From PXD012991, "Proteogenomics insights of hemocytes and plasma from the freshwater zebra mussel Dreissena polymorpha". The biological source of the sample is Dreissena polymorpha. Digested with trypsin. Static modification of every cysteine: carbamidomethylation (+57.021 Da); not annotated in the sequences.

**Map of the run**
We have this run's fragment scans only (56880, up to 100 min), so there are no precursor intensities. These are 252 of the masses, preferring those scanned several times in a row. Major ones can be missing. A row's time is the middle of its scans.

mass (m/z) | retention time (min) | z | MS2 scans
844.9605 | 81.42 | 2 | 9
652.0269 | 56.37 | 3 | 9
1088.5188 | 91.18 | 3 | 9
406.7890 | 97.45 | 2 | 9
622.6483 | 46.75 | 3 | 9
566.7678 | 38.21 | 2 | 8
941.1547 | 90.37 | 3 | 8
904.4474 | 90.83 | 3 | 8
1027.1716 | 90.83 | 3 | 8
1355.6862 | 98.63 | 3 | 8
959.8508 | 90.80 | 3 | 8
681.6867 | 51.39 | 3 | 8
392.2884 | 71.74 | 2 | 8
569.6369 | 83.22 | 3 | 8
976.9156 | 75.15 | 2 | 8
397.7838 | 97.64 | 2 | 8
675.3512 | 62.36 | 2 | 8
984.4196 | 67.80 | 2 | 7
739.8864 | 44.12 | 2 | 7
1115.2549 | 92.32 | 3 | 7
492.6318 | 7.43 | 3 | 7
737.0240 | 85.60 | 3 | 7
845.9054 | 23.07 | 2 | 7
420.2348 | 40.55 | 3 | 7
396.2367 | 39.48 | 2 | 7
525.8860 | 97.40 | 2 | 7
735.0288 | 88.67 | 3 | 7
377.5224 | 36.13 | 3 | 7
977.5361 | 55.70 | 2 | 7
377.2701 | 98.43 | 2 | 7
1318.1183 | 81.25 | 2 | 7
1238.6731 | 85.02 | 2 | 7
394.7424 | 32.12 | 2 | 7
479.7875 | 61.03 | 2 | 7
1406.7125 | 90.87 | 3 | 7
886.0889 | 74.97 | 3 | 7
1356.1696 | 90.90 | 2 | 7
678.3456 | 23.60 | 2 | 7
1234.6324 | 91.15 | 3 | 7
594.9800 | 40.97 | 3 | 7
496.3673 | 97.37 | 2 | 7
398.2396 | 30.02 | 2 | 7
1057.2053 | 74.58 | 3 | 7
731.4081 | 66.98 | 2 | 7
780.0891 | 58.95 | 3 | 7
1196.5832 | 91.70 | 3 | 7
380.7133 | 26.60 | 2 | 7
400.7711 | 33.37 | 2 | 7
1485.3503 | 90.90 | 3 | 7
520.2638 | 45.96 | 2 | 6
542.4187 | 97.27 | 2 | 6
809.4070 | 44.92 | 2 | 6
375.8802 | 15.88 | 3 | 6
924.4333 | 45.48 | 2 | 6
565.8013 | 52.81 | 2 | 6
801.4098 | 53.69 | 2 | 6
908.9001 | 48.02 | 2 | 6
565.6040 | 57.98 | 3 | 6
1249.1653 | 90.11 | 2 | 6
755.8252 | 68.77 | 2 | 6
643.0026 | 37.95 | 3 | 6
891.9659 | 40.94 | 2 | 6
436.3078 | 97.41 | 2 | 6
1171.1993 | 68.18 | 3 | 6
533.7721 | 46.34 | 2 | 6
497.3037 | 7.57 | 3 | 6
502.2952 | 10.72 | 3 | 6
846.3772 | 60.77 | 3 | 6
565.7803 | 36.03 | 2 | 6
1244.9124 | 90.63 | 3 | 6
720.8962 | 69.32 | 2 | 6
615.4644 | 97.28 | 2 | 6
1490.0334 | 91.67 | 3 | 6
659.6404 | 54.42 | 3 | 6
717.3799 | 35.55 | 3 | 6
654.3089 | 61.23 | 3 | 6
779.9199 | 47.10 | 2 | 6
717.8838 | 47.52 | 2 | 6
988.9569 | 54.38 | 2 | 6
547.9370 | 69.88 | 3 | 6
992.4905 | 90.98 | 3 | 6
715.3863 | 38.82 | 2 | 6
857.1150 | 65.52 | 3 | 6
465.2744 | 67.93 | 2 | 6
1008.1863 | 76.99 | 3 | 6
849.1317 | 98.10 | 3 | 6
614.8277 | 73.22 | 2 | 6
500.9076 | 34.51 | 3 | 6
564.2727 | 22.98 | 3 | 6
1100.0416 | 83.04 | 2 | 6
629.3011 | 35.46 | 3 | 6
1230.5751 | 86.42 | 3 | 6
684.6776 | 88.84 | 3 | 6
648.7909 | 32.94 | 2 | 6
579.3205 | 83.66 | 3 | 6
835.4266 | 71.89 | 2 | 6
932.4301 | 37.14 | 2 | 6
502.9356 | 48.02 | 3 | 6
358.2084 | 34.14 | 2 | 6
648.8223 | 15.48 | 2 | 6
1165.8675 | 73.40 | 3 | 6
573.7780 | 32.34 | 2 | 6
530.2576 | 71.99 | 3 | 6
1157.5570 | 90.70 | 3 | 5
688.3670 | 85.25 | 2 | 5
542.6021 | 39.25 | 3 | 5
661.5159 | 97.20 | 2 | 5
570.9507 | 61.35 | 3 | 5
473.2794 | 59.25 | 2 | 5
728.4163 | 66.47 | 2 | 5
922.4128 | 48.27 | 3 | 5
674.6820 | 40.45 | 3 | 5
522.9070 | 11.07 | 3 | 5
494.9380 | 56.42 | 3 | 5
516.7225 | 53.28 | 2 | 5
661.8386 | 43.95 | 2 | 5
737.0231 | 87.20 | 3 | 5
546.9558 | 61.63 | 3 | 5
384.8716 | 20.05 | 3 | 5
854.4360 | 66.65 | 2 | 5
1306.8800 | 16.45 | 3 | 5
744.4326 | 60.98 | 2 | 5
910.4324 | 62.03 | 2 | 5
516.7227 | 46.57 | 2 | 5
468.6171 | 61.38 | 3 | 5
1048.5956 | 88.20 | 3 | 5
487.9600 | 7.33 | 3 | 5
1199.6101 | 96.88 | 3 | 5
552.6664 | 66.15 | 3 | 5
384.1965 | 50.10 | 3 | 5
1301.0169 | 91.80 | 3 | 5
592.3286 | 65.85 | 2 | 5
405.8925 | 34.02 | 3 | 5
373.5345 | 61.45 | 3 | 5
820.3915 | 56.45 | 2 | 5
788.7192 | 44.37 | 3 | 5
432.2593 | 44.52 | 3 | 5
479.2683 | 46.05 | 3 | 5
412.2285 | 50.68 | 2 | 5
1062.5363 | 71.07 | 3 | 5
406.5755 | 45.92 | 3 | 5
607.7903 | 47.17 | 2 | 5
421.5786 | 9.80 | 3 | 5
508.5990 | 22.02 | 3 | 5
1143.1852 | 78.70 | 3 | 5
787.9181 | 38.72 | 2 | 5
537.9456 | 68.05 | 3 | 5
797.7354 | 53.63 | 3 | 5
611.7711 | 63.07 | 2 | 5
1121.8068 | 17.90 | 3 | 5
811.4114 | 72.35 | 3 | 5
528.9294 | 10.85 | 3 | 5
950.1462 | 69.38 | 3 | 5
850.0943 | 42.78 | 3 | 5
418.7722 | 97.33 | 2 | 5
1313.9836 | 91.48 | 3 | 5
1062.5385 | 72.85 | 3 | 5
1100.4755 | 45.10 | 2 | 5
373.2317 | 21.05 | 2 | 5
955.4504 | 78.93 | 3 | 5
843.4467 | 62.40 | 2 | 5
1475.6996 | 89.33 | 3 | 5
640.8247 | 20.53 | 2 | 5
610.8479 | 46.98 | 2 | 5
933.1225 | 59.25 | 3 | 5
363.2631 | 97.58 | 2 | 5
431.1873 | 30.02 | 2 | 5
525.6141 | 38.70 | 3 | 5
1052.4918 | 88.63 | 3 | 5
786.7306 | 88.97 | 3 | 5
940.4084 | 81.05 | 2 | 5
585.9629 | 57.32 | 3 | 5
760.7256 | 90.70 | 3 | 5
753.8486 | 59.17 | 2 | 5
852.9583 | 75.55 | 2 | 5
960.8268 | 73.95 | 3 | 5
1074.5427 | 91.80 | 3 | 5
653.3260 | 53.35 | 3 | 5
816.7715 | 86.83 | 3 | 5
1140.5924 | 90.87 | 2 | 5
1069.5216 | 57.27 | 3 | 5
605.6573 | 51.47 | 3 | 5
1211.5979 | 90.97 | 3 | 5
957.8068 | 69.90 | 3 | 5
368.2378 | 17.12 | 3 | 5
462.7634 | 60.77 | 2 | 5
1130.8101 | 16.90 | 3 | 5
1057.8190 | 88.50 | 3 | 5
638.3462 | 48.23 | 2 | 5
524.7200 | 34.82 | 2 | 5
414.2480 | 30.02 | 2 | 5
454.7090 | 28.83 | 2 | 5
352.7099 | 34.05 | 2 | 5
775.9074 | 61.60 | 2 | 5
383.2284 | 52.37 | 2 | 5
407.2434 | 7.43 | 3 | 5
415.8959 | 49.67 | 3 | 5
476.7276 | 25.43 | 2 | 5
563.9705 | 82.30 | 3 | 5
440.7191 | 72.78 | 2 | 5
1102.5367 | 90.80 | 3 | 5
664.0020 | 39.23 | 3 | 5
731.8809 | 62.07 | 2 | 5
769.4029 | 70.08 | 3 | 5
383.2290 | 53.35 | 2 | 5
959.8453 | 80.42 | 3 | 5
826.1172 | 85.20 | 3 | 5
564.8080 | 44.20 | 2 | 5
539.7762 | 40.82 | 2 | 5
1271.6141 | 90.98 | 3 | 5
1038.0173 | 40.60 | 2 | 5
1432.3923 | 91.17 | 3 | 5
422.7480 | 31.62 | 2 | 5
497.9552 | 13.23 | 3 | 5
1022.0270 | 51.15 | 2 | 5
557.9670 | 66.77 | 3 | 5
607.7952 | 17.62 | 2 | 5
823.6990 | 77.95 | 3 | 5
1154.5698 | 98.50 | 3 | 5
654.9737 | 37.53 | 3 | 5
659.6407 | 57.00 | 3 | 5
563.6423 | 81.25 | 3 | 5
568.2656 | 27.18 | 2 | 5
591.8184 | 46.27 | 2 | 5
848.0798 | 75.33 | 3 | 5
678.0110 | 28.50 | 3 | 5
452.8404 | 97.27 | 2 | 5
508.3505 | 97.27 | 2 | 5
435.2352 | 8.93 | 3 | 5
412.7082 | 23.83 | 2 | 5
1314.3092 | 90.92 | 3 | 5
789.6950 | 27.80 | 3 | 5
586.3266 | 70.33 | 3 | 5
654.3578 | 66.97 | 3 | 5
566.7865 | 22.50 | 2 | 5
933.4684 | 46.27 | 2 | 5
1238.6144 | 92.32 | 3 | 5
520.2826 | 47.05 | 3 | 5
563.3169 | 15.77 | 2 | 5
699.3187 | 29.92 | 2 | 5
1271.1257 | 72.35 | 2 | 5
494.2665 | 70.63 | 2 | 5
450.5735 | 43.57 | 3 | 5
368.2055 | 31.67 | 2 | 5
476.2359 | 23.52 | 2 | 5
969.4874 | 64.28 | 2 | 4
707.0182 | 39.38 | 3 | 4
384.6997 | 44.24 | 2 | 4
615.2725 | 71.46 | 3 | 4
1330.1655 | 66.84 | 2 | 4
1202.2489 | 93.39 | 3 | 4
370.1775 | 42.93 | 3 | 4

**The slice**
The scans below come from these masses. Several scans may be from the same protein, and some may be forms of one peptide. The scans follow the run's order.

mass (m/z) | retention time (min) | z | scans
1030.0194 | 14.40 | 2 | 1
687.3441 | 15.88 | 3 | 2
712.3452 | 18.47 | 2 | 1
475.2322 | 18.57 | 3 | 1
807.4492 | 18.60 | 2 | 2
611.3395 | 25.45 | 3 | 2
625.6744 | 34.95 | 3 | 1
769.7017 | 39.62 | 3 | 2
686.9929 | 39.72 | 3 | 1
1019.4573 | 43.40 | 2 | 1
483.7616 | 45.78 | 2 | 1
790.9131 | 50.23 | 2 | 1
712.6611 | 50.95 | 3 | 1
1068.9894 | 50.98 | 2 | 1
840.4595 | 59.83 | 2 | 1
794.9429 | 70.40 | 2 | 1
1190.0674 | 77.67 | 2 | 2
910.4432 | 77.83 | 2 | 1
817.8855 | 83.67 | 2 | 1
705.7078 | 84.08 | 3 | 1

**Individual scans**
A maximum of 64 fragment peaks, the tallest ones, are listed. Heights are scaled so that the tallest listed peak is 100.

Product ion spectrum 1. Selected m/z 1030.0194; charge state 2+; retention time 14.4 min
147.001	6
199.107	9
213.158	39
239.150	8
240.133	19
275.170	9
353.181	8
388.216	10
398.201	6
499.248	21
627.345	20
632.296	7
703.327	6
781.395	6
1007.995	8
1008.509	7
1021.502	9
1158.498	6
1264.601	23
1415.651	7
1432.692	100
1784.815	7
Assigned peaks:
275.170	y3 +GAK
632.296	y8
703.327	y9 +A
1264.601	y14
1432.692	y16 +PA
199.107	b2 +TP
499.248	b5 +TAQ
627.345	b6 +K
1415.651	y16-NH3
353.181	b4-H2O
1021.502	precursor-NH3^2+
398.201	internal PTAQ
Candidates, best first:
1. TPTAQKPAPVNNHAGGAGDGAK: probable

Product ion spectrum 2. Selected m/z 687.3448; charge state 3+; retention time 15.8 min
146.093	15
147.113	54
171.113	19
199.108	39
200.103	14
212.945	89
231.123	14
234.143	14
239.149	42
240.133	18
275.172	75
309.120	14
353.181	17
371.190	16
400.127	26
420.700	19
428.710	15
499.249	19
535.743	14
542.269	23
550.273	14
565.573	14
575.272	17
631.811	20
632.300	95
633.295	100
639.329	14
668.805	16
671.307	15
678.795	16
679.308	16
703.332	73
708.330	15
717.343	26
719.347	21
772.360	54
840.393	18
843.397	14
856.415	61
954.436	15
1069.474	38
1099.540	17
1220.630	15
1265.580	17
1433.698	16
Relative to scan 1, the neutral mass is about 0.99 Da heavier. Shared peaks include that scan's b2, b5, y3, y8 and y9. Moved by the same mass: that scan's y14 to 1265.580, y16 to 1433.698.
Assigned peaks:
147.113	y1 +K
275.172	y3 +GA
575.272	y7
632.300	y8 +G
703.332	y9 +A
840.393	y10 +H
420.700	y10^2+
954.436	y11 +N
1069.474	y12 +N(+0.98)
1265.580	y14 +PV
633.295	y14^2+
668.805	y15^2+ +A
1433.698	y16 +P
717.343	y16^2+
199.108	b2 +TP
371.190	b4 +TA
499.249	b5 +Q
1220.630	b12
708.330	y16-H2O^2+
353.181	b4-H2O
171.113	a2
200.103	internal AQ
Candidates, best first:
1. TPTAQKPAPVN(+0.98)NHAGGAGDGAK: probable
2. TPTAQKPAPVNN(+0.98)HAGGAGDGAK: outside chance
These differ only in where the modification sits.

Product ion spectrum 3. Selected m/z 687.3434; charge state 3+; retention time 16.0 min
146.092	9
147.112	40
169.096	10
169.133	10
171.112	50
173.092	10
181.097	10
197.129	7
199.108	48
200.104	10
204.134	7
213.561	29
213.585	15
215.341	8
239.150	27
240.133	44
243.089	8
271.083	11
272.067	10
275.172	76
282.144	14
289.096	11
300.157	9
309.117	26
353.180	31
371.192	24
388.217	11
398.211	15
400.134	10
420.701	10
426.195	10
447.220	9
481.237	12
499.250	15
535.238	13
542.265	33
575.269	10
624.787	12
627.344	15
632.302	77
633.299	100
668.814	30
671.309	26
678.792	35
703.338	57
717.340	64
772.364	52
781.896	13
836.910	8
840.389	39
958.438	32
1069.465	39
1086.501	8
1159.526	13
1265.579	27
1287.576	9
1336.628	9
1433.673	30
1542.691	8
Same precursor as scan 2 and at about the same time. A modification may sit on another residue here, which would move the fragments between the two sites. Recurring here: that scan's y10, y10^2+, y12, y14, y14^2+, y15^2+, y16 and y16^2+.
Assigned peaks:
147.112	y1 +K
275.172	y3 +GA
447.220	y5 +GD
575.269	y7 +GA
632.302	y8 +G
703.338	y9 +A
840.389	y10 +H
420.701	y10^2+
1069.465	y12 +NN(+0.98)
535.238	y12^2+
1265.579	y14 +PV
633.299	y14^2+
1336.628	y15 +A
668.814	y15^2+
1433.673	y16 +P
717.340	y16^2+
199.108	b2 +TP
300.157	b3 +T
371.192	b4 +A
499.250	b5 +Q
627.344	b6 +K
624.787	y14-NH3^2+
836.910	y18-NH3^2+
181.097	b2-H2O
282.144	b3-H2O
353.180	b4-H2O
481.237	b5-H2O
171.112	a2
169.096	internal PA
169.133	internal PV-CO
173.092	internal TA
197.129	internal PV
200.104	internal AQ
426.195	internal PVNN(+0.98)
Candidates, best first:
1. TPTAQKPAPVNN(+0.98)HAGGAGDGAK: uncertain
2. TPTAQKPAPVN(+0.98)NHAGGAGDGAK: uncertain
These differ only in where the modification sits.

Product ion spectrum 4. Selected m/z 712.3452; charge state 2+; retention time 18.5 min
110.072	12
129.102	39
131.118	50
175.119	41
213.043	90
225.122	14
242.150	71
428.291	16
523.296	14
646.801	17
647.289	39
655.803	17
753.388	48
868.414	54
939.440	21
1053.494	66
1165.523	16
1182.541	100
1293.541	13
Assigned peaks:
175.119	y1 +R
523.296	y4 +YGK
753.388	y6 +TE
868.414	y7 +D
1053.494	y9 +NA
1182.541	y10 +E
655.803	y11^2+ +Q
242.150	b2 +IQ
646.801	y11-H2O^2+
647.289	y11-NH3^2+
225.122	b2-NH3
Candidates, best first:
1. IQENADTEYGKR: secure

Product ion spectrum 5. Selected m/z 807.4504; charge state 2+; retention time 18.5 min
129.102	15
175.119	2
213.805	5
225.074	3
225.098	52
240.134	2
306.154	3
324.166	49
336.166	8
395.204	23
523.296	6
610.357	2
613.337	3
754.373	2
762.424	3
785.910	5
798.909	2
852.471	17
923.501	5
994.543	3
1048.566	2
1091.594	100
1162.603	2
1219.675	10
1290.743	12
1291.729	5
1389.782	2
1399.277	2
Assigned peaks:
175.119	y1 +R
613.337	y6
852.471	y9 +PAA
923.501	y10 +A
994.543	y11 +A
1091.594	y12 +P
1219.675	y13 +K
610.357	y13^2+
1290.743	y14 +A
1389.782	y15 +V
225.098	b2 +SH
324.166	b3 +V
395.204	b4 +A
523.296	b5 +K
762.424	b8 +PAA
306.154	b3-H2O
240.134	internal PAA
Candidates, best first:
1. SHVAKPAAPAAPAAAQR: secure

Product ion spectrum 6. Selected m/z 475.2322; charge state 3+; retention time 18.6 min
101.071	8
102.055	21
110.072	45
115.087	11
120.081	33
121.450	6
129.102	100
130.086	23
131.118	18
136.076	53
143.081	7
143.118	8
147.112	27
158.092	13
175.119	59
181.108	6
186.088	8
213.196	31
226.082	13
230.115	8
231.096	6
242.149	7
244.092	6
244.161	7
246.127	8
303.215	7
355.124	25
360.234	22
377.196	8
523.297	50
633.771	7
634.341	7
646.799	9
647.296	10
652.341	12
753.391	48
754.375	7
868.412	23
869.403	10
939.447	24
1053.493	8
The same neutral mass as scan 4, at another charge and at about the same time. Shared peaks include scan 4's b2, y1, y4, y6, y7 and y9.
Assigned peaks:
175.119	y1 +R
303.215	y2 +K
360.234	y3 +G
523.297	y4 +Y
652.341	y5 +E
753.391	y6 +T
377.196	y6^2+
868.412	y7 +D
939.447	y8 +A
1053.493	y9 +N
242.149	b2 +IQ
158.092	y1-NH3
646.799	y11-H2O^2+
647.296	y11-NH3^2+
186.088	internal NA
226.082	internal EN-H2O
231.096	internal TE
244.092	internal EN
101.071	imm(Q)
102.055	imm(E)
136.076	imm(Y)
Candidates, best first:
1. IQENADTEYGKR: secure

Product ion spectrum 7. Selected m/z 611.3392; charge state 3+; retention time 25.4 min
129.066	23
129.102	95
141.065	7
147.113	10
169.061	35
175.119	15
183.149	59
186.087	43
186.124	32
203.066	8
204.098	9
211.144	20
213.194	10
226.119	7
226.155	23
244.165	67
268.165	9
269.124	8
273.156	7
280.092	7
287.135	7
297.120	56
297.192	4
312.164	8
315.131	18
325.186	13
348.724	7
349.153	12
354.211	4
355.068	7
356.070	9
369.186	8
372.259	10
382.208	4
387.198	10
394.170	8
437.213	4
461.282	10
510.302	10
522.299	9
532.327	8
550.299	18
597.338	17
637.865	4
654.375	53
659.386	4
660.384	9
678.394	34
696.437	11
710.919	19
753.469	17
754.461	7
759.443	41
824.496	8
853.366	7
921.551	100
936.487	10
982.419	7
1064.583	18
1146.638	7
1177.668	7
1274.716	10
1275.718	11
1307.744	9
Assigned peaks:
147.113	y1 +K
244.165	y2 +P
372.259	y3 +K
696.437	y7
348.724	y7^2+
753.469	y8 +G
824.496	y9 +A
921.551	y10 +P
461.282	y10^2+
1307.744	y15
654.375	y15^2+
710.919	y16^2+ +L
759.443	y17^2+ +P
315.131	b3 +EGQ
129.102	y1-H2O
226.155	y2-H2O
169.061	b2-H2O
297.120	b3-H2O
394.170	b4-H2O
287.135	a3
129.066	internal AG
183.149	internal PL-CO
186.087	internal GQ
186.124	internal GK
211.144	internal PL
226.119	internal QP
268.165	internal PLG
269.124	internal GPGG
273.156	internal SGK
297.192	internal KPA
325.186	internal PLGG
354.211	internal GKPA
437.213	internal PAGPGG
Candidates, best first:
1. EGQPLGGSGKPAGPGGLKPK: secure

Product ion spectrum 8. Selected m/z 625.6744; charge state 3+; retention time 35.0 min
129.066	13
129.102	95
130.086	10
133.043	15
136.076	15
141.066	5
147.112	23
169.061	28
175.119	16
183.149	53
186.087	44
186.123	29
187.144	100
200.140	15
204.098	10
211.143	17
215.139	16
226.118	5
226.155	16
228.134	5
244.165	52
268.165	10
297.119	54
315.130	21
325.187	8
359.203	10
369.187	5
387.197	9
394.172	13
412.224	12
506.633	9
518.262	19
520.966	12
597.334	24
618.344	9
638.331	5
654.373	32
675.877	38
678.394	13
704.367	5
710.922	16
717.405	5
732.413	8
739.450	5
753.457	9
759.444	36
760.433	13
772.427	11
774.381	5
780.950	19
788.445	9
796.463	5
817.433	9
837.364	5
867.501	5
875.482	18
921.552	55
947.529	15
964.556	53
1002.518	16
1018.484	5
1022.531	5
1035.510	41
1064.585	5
Assigned peaks: none made
Candidates, best first: unknown

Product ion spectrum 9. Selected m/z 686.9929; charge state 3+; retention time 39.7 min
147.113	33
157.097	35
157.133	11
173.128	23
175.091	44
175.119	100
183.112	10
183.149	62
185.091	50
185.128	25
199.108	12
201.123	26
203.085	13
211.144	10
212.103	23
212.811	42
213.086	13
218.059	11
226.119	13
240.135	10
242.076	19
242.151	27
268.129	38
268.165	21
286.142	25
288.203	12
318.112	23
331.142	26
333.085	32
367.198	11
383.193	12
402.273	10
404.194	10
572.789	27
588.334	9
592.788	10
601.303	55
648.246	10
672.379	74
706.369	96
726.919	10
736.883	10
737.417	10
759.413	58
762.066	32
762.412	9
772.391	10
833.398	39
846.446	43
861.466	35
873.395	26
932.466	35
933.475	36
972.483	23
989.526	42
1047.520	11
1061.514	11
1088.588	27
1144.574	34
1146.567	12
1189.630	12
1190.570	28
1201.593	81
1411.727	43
Assigned peaks:
175.119	y1 +R
672.379	y6
759.413	y7 +S
846.446	y8 +S
933.475	y9 +S
1047.520	y10 +N
1144.574	y11 +P
572.789	y11^2+
1201.593	y12 +G
601.303	y12^2+
1411.727	y14 +PI
706.369	y14^2+
203.085	b2 +MA
318.112	b3 +D
648.246	b6 +CGI
592.788	y12-NH3^2+
175.091	a2
157.097	internal SP-CO
183.149	internal IP-CO
185.091	internal SP
211.144	internal IP
212.103	internal PN
218.059	internal CG
268.165	internal GIP
331.142	internal CGI
333.085	internal DCG
Candidates, best first:
1. MADCGIPIGPNSSSPANSKR: secure

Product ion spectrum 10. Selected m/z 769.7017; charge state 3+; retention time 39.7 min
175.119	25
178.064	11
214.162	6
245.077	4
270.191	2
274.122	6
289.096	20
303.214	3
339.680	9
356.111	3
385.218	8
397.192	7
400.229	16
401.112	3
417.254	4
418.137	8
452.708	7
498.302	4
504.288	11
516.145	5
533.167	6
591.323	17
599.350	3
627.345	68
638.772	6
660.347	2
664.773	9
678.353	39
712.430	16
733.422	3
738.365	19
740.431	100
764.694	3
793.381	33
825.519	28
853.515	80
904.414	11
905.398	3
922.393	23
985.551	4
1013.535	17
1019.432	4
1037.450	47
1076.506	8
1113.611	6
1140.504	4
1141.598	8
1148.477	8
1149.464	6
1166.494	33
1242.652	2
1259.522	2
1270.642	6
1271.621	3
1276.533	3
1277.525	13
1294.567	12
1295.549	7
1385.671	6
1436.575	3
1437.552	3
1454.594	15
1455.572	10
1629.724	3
Assigned peaks:
175.119	y1 +R
303.214	y2 +K
417.254	y3 +N
504.288	y4 +S
591.323	y5 +S
678.353	y6 +S
339.680	y6^2+
793.381	y7 +D
397.192	y7^2+
1037.450	y9 +DE
1166.494	y10 +E
1294.567	y11 +Q
1454.594	y12 +C
905.398	y15^2+ +EII
270.191	b2 +LR
385.218	b3 +D
498.302	b4 +I
627.345	b5 +E
740.431	b6 +I
853.515	b7 +I
1013.535	b8 +C
1141.598	b9 +Q
1270.642	b10 +E
1385.671	b11 +D
1629.724	b13 +ED
400.229	y3-NH3
660.347	y6-H2O
904.414	y8-H2O
452.708	y8-H2O^2+
1019.432	y9-H2O
1148.477	y10-H2O
1149.464	y10-NH3
1276.533	y11-H2O
1277.525	y11-NH3
638.772	y11-H2O^2+
1436.575	y12-H2O
1437.552	y12-NH3
599.350	a5
712.430	a6
825.519	a7
985.551	a8
1113.611	a9
1242.652	a10
245.077	internal ED
274.122	internal IC
289.096	internal CQ
418.137	internal CQE
533.167	internal CQED
Candidates, best first:
1. LRDIEIICQEDEDSSSNKR: secure

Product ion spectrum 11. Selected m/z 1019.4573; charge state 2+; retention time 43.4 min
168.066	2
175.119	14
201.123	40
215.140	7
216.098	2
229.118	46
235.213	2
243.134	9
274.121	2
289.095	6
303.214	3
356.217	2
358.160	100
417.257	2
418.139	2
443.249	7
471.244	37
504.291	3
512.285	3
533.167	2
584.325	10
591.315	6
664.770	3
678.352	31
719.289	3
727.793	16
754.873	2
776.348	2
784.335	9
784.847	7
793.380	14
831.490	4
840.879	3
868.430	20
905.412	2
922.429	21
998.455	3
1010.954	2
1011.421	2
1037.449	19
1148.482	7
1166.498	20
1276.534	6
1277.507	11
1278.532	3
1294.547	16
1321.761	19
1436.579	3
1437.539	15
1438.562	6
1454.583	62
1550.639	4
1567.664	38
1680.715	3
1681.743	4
Compared with scan 10, this peptide measures about 269.18 Da lighter. The peaks in common include scan 10's y4, y5, y6, y7, y9, y10, y11 and y12. Moved by the same mass: scan 10's b4 to 229.118 (b2 here), b5 to 358.160 (b3 here), b6 to 471.244 (b4 here), b7 to 584.325 (b5 here).
Assigned peaks:
175.119	y1 +R
303.214	y2 +K
417.257	y3 +N
504.291	y4 +S
591.315	y5 +S
678.352	y6 +S
793.380	y7 +D
922.429	y8 +E
1037.449	y9 +D
1166.498	y10 +E
1294.547	y11 +Q
1454.583	y12 +C
727.793	y12^2+
1567.664	y13 +I
784.335	y13^2+
840.879	y14^2+ +I
229.118	b2 +DI
358.160	b3 +E
471.244	b4 +I
584.325	b5 +I
776.348	y7-NH3
1148.482	y10-H2O
1276.534	y11-H2O
1436.579	y12-H2O
1437.539	y12-NH3
1550.639	y13-NH3
201.123	a2
443.249	a4
215.140	internal IE-CO
243.134	internal IE
274.121	internal IC
289.095	internal CQ
356.217	internal IEI
418.139	internal CQE
533.167	internal CQED
Candidates, best first:
1. DIEIICQEDEDSSSNKR: secure

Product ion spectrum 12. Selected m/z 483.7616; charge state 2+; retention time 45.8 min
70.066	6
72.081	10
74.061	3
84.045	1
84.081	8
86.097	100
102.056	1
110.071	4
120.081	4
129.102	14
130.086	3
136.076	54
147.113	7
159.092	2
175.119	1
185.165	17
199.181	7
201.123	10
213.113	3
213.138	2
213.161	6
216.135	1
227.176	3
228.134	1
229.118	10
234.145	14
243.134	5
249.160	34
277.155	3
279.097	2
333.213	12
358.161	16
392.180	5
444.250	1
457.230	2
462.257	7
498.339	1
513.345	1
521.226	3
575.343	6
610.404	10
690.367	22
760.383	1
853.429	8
Assigned peaks:
147.113	y1 +K
234.145	y2 +S
333.213	y3 +V
462.257	y4 +E
575.343	y5 +I
690.367	y6 +D
853.429	y7 +Y
277.155	b2 +LY
392.180	b3 +D
129.102	y1-H2O
130.086	y1-NH3
216.135	y2-H2O
444.250	y4-H2O
249.160	a2
201.123	internal DI-CO
229.118	internal DI
243.134	internal IE
279.097	internal YD
358.161	internal DIE
457.230	internal DIEV
521.226	internal YDIE
72.081	imm(V)
84.045	imm(E-H2O)
84.081	imm(K-NH3)
86.097	imm(L/I)
102.056	imm(E)
136.076	imm(Y)
Candidates, best first:
1. LYDIEVSK: secure

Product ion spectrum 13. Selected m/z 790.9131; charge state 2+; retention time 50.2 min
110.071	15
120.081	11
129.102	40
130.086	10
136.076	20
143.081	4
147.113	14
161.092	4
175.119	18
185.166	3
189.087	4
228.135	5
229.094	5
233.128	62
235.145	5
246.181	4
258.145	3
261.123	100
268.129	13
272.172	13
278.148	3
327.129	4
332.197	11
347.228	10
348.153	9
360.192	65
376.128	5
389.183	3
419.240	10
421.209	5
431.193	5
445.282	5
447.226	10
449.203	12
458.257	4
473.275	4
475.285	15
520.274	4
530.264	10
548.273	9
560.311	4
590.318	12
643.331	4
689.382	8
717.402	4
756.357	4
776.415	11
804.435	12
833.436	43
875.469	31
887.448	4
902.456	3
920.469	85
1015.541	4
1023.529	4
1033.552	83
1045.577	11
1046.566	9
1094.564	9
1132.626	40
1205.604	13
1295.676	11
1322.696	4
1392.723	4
Assigned peaks:
147.113	y1 +K
246.181	y2 +V
347.228	y3 +T
475.285	y4 +Q
590.318	y5 +D
689.382	y6 +V
776.415	y7 +S
833.436	y8 +G
920.469	y9 +S
1033.552	y10 +I
1132.626	y11 +V
1295.676	y12 +Y
1392.723	y13 +P
189.087	b2 +TS
449.203	b4 +PY
548.273	b5 +V
129.102	y1-H2O
130.086	y1-NH3
458.257	y4-NH3
902.456	y9-H2O
1015.541	y10-H2O
268.129	b3-H2O
431.193	b4-H2O
530.264	b5-H2O
161.092	a2
258.145	a3
421.209	a4
520.274	a5
233.128	internal PY-CO
261.123	internal PY
348.153	internal SPY
360.192	internal PYV
447.226	internal SPYV
473.275	internal PYVI
560.311	internal PYVIS
136.076	imm(Y)
Candidates, best first:
1. TSPYVISGSVDQTVK: secure

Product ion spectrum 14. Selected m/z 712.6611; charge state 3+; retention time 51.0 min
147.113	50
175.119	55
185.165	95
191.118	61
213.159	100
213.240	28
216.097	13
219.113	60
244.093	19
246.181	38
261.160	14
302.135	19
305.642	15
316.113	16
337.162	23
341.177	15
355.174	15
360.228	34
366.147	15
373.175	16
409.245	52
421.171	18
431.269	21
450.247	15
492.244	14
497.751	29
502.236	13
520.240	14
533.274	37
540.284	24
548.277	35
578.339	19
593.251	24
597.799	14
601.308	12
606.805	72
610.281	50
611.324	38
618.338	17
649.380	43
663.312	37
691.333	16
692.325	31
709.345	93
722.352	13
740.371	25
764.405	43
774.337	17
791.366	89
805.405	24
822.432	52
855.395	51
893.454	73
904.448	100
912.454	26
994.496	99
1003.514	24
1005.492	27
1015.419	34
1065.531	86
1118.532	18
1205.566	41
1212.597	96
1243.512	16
Assigned peaks:
147.113	y1 +K
246.181	y2 +V
409.245	y3 +Y
540.284	y4 +M
611.324	y5 +A
740.371	y6 +E
855.395	y7 +D
1015.419	y8 +C
1243.512	y10 +NN
337.162	b3 +QAH
450.247	b4 +L
610.281	b5 +C
305.642	b5^2+
709.345	b6 +V
355.174	b6^2+
822.432	b7 +L
893.454	b8 +A
722.352	y6-H2O
593.251	b5-NH3
691.333	b6-H2O
692.325	b6-NH3
805.405	b7-NH3
316.113	internal DEA
366.147	internal AMY
Candidates, best first:
1. QAHLCVLANNCDEAMYVK: secure
Another precursor seems to contribute: AFSDVIQDANTSR/2 at m/z 712.34, with y1 175.119, b2 219.113, b4 421.171, b5 520.240, y5 548.277, y7 791.366, y8 904.448, y9 1003.514

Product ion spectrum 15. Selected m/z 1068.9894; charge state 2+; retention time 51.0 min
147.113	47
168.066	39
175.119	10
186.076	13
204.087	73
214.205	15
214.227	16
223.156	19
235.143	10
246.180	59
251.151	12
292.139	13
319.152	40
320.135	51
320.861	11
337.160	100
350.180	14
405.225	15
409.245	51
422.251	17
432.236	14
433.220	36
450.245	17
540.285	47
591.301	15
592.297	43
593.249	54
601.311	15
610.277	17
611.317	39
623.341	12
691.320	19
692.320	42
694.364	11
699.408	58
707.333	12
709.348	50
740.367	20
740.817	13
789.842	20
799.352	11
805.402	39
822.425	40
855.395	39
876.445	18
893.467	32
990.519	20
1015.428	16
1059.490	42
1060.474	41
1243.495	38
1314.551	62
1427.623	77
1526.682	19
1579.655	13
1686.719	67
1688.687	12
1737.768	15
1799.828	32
Assigned peaks:
147.113	y1 +K
246.180	y2 +V
409.245	y3 +Y
540.285	y4 +M
611.317	y5 +A
740.367	y6 +E
855.395	y7 +D
1015.428	y8 +C
1243.495	y10 +NN
1314.551	y11 +A
1427.623	y12 +L
1526.682	y13 +V
1686.719	y14 +C
1799.828	y15 +L
337.160	b3 +QAH
450.245	b4 +L
610.277	b5 +C
709.348	b6 +V
822.425	b7 +L
893.467	b8 +A
319.152	b3-H2O
320.135	b3-NH3
432.236	b4-H2O
433.220	b4-NH3
593.249	b5-NH3
692.320	b6-NH3
805.402	b7-NH3
876.445	b8-NH3
1579.655	b14-NH3
789.842	b14-H2O^2+
422.251	a4
1059.490	precursor-H2O^2+
223.156	internal HL-CO
251.151	internal HL
Candidates, best first:
1. QAHLCVLANNCDEAMYVK selected as M+1: secure

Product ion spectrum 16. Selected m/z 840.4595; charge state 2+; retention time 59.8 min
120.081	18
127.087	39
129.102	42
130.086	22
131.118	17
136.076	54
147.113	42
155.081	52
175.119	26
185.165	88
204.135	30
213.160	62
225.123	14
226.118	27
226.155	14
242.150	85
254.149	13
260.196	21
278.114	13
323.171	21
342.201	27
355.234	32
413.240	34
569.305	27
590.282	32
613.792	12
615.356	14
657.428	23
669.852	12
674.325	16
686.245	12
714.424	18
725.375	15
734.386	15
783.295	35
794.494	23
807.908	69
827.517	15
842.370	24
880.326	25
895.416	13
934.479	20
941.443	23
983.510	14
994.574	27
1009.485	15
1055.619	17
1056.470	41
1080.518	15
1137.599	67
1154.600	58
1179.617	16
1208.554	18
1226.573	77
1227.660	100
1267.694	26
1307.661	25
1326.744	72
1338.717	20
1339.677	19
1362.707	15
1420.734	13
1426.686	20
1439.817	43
Assigned peaks:
147.113	y1 +K
260.196	y2 +I
657.428	y6
794.494	y7 +H
994.574	y9 +AE
1154.600	y10 +C
1267.694	y11 +L
1338.717	y12 +A
669.852	y12^2+
734.386	y13^2+ +E
213.160	b2 +LV
342.201	b3 +E
413.240	b4 +A
1080.518	b10
1307.661	b12 +IN
1420.734	b13 +L
129.102	y1-H2O
130.086	y1-NH3
725.375	y13-H2O^2+
185.165	a2
Candidates, best first:
1. LVEALCAEHGINLIK: secure
Another precursor seems to contribute: IQIVGDDLLVTNPKR/2 at m/z 840.99, with y1 175.119, b2 242.150, b3 355.234, y5 615.356, y6 714.424, y9 1055.619, y12 1326.744, y13 1439.817

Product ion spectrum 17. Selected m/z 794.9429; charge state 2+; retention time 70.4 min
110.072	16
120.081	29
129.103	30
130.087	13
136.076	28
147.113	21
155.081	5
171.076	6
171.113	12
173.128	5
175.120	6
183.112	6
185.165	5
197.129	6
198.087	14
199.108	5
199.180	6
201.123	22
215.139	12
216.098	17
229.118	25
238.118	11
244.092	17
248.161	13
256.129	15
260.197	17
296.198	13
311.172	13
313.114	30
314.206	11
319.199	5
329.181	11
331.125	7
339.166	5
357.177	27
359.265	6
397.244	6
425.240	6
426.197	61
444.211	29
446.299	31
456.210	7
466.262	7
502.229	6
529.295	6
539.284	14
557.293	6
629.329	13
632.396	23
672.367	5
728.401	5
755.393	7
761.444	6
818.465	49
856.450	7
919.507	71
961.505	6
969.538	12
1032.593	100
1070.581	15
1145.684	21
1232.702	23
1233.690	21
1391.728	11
Assigned peaks:
147.113	y1 +K
260.197	y2 +L
359.265	y3 +V
446.299	y4 +S
632.396	y6 +SV
761.444	y7 +E
818.465	y8 +G
919.507	y9 +T
1032.593	y10 +L
1145.684	y11 +I
1232.702	y12 +S
229.118	b2 +ID
357.177	b3 +Q
444.211	b4 +S
557.293	b5 +I
129.103	y1-H2O
130.087	y1-NH3
672.367	y13-NH3^2+
339.166	b3-H2O
426.197	b4-H2O
539.284	b5-H2O
201.123	a2
329.181	a3
529.295	a5
197.129	internal LT-H2O
198.087	internal QS-H2O
215.139	internal LT
216.098	internal QS
244.092	internal DQ
296.198	internal SIL-H2O
313.114	internal DQS-H2O
314.206	internal SIL
331.125	internal DQS
Candidates, best first:
1. IDQSILTGESVSVLK: secure
Another precursor seems to contribute: TPGTYTIQVYFATK/2 at m/z 795.41, with b2 199.108, y2 248.161, b3 256.129, y3 319.199, y5 629.329, y6 728.401, y7 856.450, b9 961.505, y8 969.538, y9 1070.581, y12 1391.728

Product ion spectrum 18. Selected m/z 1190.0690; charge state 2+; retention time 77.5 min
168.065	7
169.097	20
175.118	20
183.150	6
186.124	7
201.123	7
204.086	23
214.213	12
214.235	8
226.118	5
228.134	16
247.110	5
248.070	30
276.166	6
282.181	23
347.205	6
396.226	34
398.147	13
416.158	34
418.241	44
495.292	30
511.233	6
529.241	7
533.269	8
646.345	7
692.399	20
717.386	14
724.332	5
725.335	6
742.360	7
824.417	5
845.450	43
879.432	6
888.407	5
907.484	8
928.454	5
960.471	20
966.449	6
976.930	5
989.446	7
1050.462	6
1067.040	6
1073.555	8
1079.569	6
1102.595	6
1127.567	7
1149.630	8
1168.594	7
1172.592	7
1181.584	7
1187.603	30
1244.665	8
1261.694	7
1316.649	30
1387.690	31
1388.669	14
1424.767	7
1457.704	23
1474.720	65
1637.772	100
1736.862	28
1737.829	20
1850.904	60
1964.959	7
Assigned peaks:
175.118	y1 +R
276.166	y2 +T
347.205	y3 +A
418.241	y4 +A
533.269	y5 +D
646.345	y6 +L
717.386	y7 +A
845.450	y8 +Q
960.471	y9 +D
1073.555	y10 +L
1187.603	y11 +N
1316.649	y12 +E
1387.690	y13 +A
1474.720	y14 +S
1637.772	y15 +Y
1736.862	y16 +V
1850.904	y17 +N
248.070	b2 +SC
416.158	b4 +PA
529.241	b5 +I
742.360	b7 +NV
1457.704	y14-NH3
398.147	b4-H2O
511.233	b5-H2O
724.332	b7-H2O
725.335	b7-NH3
888.407	b8-NH3
169.097	internal PA
228.134	internal IN
282.181	internal PAI
396.226	internal PAIN
495.292	internal PAINV
Candidates, best first:
1. SCPAINVYSAENLDQALDAATR: secure

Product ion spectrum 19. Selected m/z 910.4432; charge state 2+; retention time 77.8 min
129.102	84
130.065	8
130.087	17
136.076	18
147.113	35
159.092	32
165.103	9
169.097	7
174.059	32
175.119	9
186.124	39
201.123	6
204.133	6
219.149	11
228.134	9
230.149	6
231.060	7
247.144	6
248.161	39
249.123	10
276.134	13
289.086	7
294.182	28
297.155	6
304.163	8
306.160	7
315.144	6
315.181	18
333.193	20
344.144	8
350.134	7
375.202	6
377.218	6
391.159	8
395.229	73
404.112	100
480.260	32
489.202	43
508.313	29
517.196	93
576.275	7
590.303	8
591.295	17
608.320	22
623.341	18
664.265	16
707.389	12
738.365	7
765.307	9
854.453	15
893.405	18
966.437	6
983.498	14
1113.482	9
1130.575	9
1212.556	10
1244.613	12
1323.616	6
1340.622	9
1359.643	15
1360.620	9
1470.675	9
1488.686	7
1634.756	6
Assigned peaks:
147.113	y1 +K
294.182	y2 +F
480.260	y3 +W
608.320	y4 +Q
707.389	y5 +V
854.453	y6 +F
983.498	y7 +E
1130.575	y8 +F
1244.613	y9 +N
1359.643	y10 +D
1634.756	y12 +FQ
186.124	b2 +GK
333.193	b3 +F
576.275	b5 +QD
966.437	b8 +NFE
1113.482	b9 +F
1212.556	b10 +V
1340.622	b11 +Q
129.102	y1-H2O
130.087	y1-NH3
591.295	y4-NH3
1470.675	y11-NH3
169.097	b2-NH3
315.181	b3-H2O
1323.616	b11-NH3
375.202	internal FVQ
391.159	internal FQD
159.092	imm(W)
Candidates, best first:
1. GKFQDNFEFVQWFK: secure

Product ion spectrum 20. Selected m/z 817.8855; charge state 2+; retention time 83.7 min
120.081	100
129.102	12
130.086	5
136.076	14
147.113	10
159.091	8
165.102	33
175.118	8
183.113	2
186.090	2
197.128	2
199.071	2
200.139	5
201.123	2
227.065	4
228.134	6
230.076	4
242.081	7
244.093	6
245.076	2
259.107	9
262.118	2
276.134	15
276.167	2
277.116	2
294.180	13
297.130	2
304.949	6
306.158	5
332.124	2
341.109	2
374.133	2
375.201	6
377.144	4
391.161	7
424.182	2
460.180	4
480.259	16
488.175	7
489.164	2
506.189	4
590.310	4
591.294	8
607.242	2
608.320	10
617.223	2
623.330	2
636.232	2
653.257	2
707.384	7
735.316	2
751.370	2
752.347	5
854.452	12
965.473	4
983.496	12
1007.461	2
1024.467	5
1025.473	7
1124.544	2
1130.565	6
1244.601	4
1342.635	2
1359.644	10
Compared with scan 19, this peptide measures about 185.12 Da lighter. Recurring here: scan 19's y3, y4, y5, y6, y7, y8, y9 and y10. Moved by the same mass: scan 19's b5 to 391.161 (b3 here).
Assigned peaks:
147.113	y1 +K
294.180	y2 +F
480.259	y3 +W
608.320	y4 +Q
707.384	y5 +V
854.452	y6 +F
983.496	y7 +E
1130.565	y8 +F
1244.601	y9 +N
1359.644	y10 +D
276.134	b2 +FQ
391.161	b3 +D
129.102	y1-H2O
130.086	y1-NH3
590.310	y4-H2O
591.294	y4-NH3
259.107	b2-NH3
374.133	b3-NH3
488.175	b4-NH3
200.139	internal VQ-CO
228.134	internal VQ
230.076	internal DN
244.093	internal QD
262.118	internal NF
277.116	internal FE
375.201	internal FVQ
377.144	internal DNF
506.189	internal DNFE
120.081	imm(F)
159.091	imm(W)
Candidates, best first:
1. FQDNFEFVQWFK: secure

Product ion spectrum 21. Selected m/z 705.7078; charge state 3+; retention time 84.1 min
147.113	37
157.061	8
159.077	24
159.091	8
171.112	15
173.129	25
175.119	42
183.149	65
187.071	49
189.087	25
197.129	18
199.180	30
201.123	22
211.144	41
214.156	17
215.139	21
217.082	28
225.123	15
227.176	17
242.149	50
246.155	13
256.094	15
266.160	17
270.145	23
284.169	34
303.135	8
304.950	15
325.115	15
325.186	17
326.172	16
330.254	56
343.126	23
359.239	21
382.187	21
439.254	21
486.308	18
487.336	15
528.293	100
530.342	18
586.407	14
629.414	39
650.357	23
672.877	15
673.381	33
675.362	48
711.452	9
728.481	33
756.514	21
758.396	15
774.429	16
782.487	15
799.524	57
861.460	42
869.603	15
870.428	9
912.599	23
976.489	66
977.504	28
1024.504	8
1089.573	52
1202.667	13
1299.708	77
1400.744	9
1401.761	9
Assigned peaks:
147.113	y1 +K
284.169	y2 +H
528.293	y4 +PF
675.362	y5 +F
774.429	y6 +V
861.460	y7 +S
976.489	y8 +D
1089.573	y9 +I
1299.708	y11 +PI
650.357	y11^2+
1400.744	y12 +T
187.071	b2 +AD
266.160	y2-H2O
256.094	b3-H2O
343.126	b4-H2O
159.077	a2
382.187	internal PFH
439.254	internal PIID
Candidates, best first:
1. ADSSLQLTPIIDSVFPFHK: secure

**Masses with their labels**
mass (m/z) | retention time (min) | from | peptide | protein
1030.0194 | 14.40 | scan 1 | TPTAQKPAPVNNHAGGAGDGAK | Microtubule-associated protein RP/EB family member 1 (A0A9D4J7I1)
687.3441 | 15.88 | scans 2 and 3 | TPTAQKPAPVN(+0.98)NHAGGAGDGAK (site uncertain) | Microtubule-associated protein RP/EB family member 1 (A0A9D4J7I1)
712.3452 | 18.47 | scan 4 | IQENADTEYGKR | Uncharacterized protein (A0A9D4QM87)
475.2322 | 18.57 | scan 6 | IQENADTEYGKR | Uncharacterized protein (A0A9D4QM87)
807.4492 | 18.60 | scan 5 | SHVAKPAAPAAPAAAQR | Microtubule-associated protein RP/EB family member 1 (A0A9D4J7I1)
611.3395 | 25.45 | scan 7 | EGQPLGGSGKPAGPGGLKPK | Microtubule-associated protein RP/EB family member 1 (A0A9D4J7I1)
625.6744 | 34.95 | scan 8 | unknown | -
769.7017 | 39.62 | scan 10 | LRDIEIICQEDEDSSSNKR | Microtubule-associated protein RP/EB family member 1 (A0A9D4J7I1)
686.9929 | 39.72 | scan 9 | MADCGIPIGPNSSSPANSKR | Uncharacterized protein (A0A9D4QM87)
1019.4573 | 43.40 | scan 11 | DIEIICQEDEDSSSNKR | Microtubule-associated protein RP/EB family member 1 (A0A9D4J7I1)
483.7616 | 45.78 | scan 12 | LYDIEVSK | Large ribosomal subunit protein uL23 N-terminal domain-containing protein (A0A9D4EG16)
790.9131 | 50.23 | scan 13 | TSPYVISGSVDQTVK | Lissencephaly-1 homolog (A0A9D4M714)
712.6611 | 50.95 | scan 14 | QAHLCVLANNCDEAMYVK | 40S ribosomal protein S12 (A0A9D4KXU1)
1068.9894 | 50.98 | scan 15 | QAHLCVLANNCDEAMYVK selected as M+1 | 40S ribosomal protein S12 (A0A9D4KXU1)
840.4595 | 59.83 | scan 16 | LVEALCAEHGINLIK | 40S ribosomal protein S12 (A0A9D4KXU1)
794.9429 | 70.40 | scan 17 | IDQSILTGESVSVLK | P-type Ca(2+) transporter (A0A9D4N6R8)
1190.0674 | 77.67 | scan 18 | SCPAINVYSAENLDQALDAATR | DUF547 domain-containing protein (A0A9D4R7E5)
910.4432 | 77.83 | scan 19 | GKFQDNFEFVQWFK | Microtubule-associated protein RP/EB family member 1 (A0A9D4J7I1)
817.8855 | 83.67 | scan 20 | FQDNFEFVQWFK | Microtubule-associated protein RP/EB family member 1 (A0A9D4J7I1)
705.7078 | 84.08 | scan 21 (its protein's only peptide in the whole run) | ADSSLQLTPIIDSVFPFHK | Enoyl reductase (ER) domain-containing protein (A0A9D4HSY8) (rests on one peptide)

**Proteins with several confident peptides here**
- Scans 1, 2, 3, 5, 7, 10, 11, 19 and 20: 7 peptides of Microtubule-associated protein RP/EB family member 1 (DPMN_155014, A0A9D4J7I1). These scans cover residues 99-112, 131-167, 187-208 and 237-255 of its 282 residues.
- Scans 4, 6 and 9: 2 peptides of Uncharacterized protein (DPMN_108608, A0A9D4QM87). These scans cover residues 45-56 and 162-181 of its 571 residues.
- Scans 14, 15 and 16: 2 peptides of 40S ribosomal protein S12 (DPMN_089879, A0A9D4KXU1). These scans cover residues 57-89 of its 143 residues.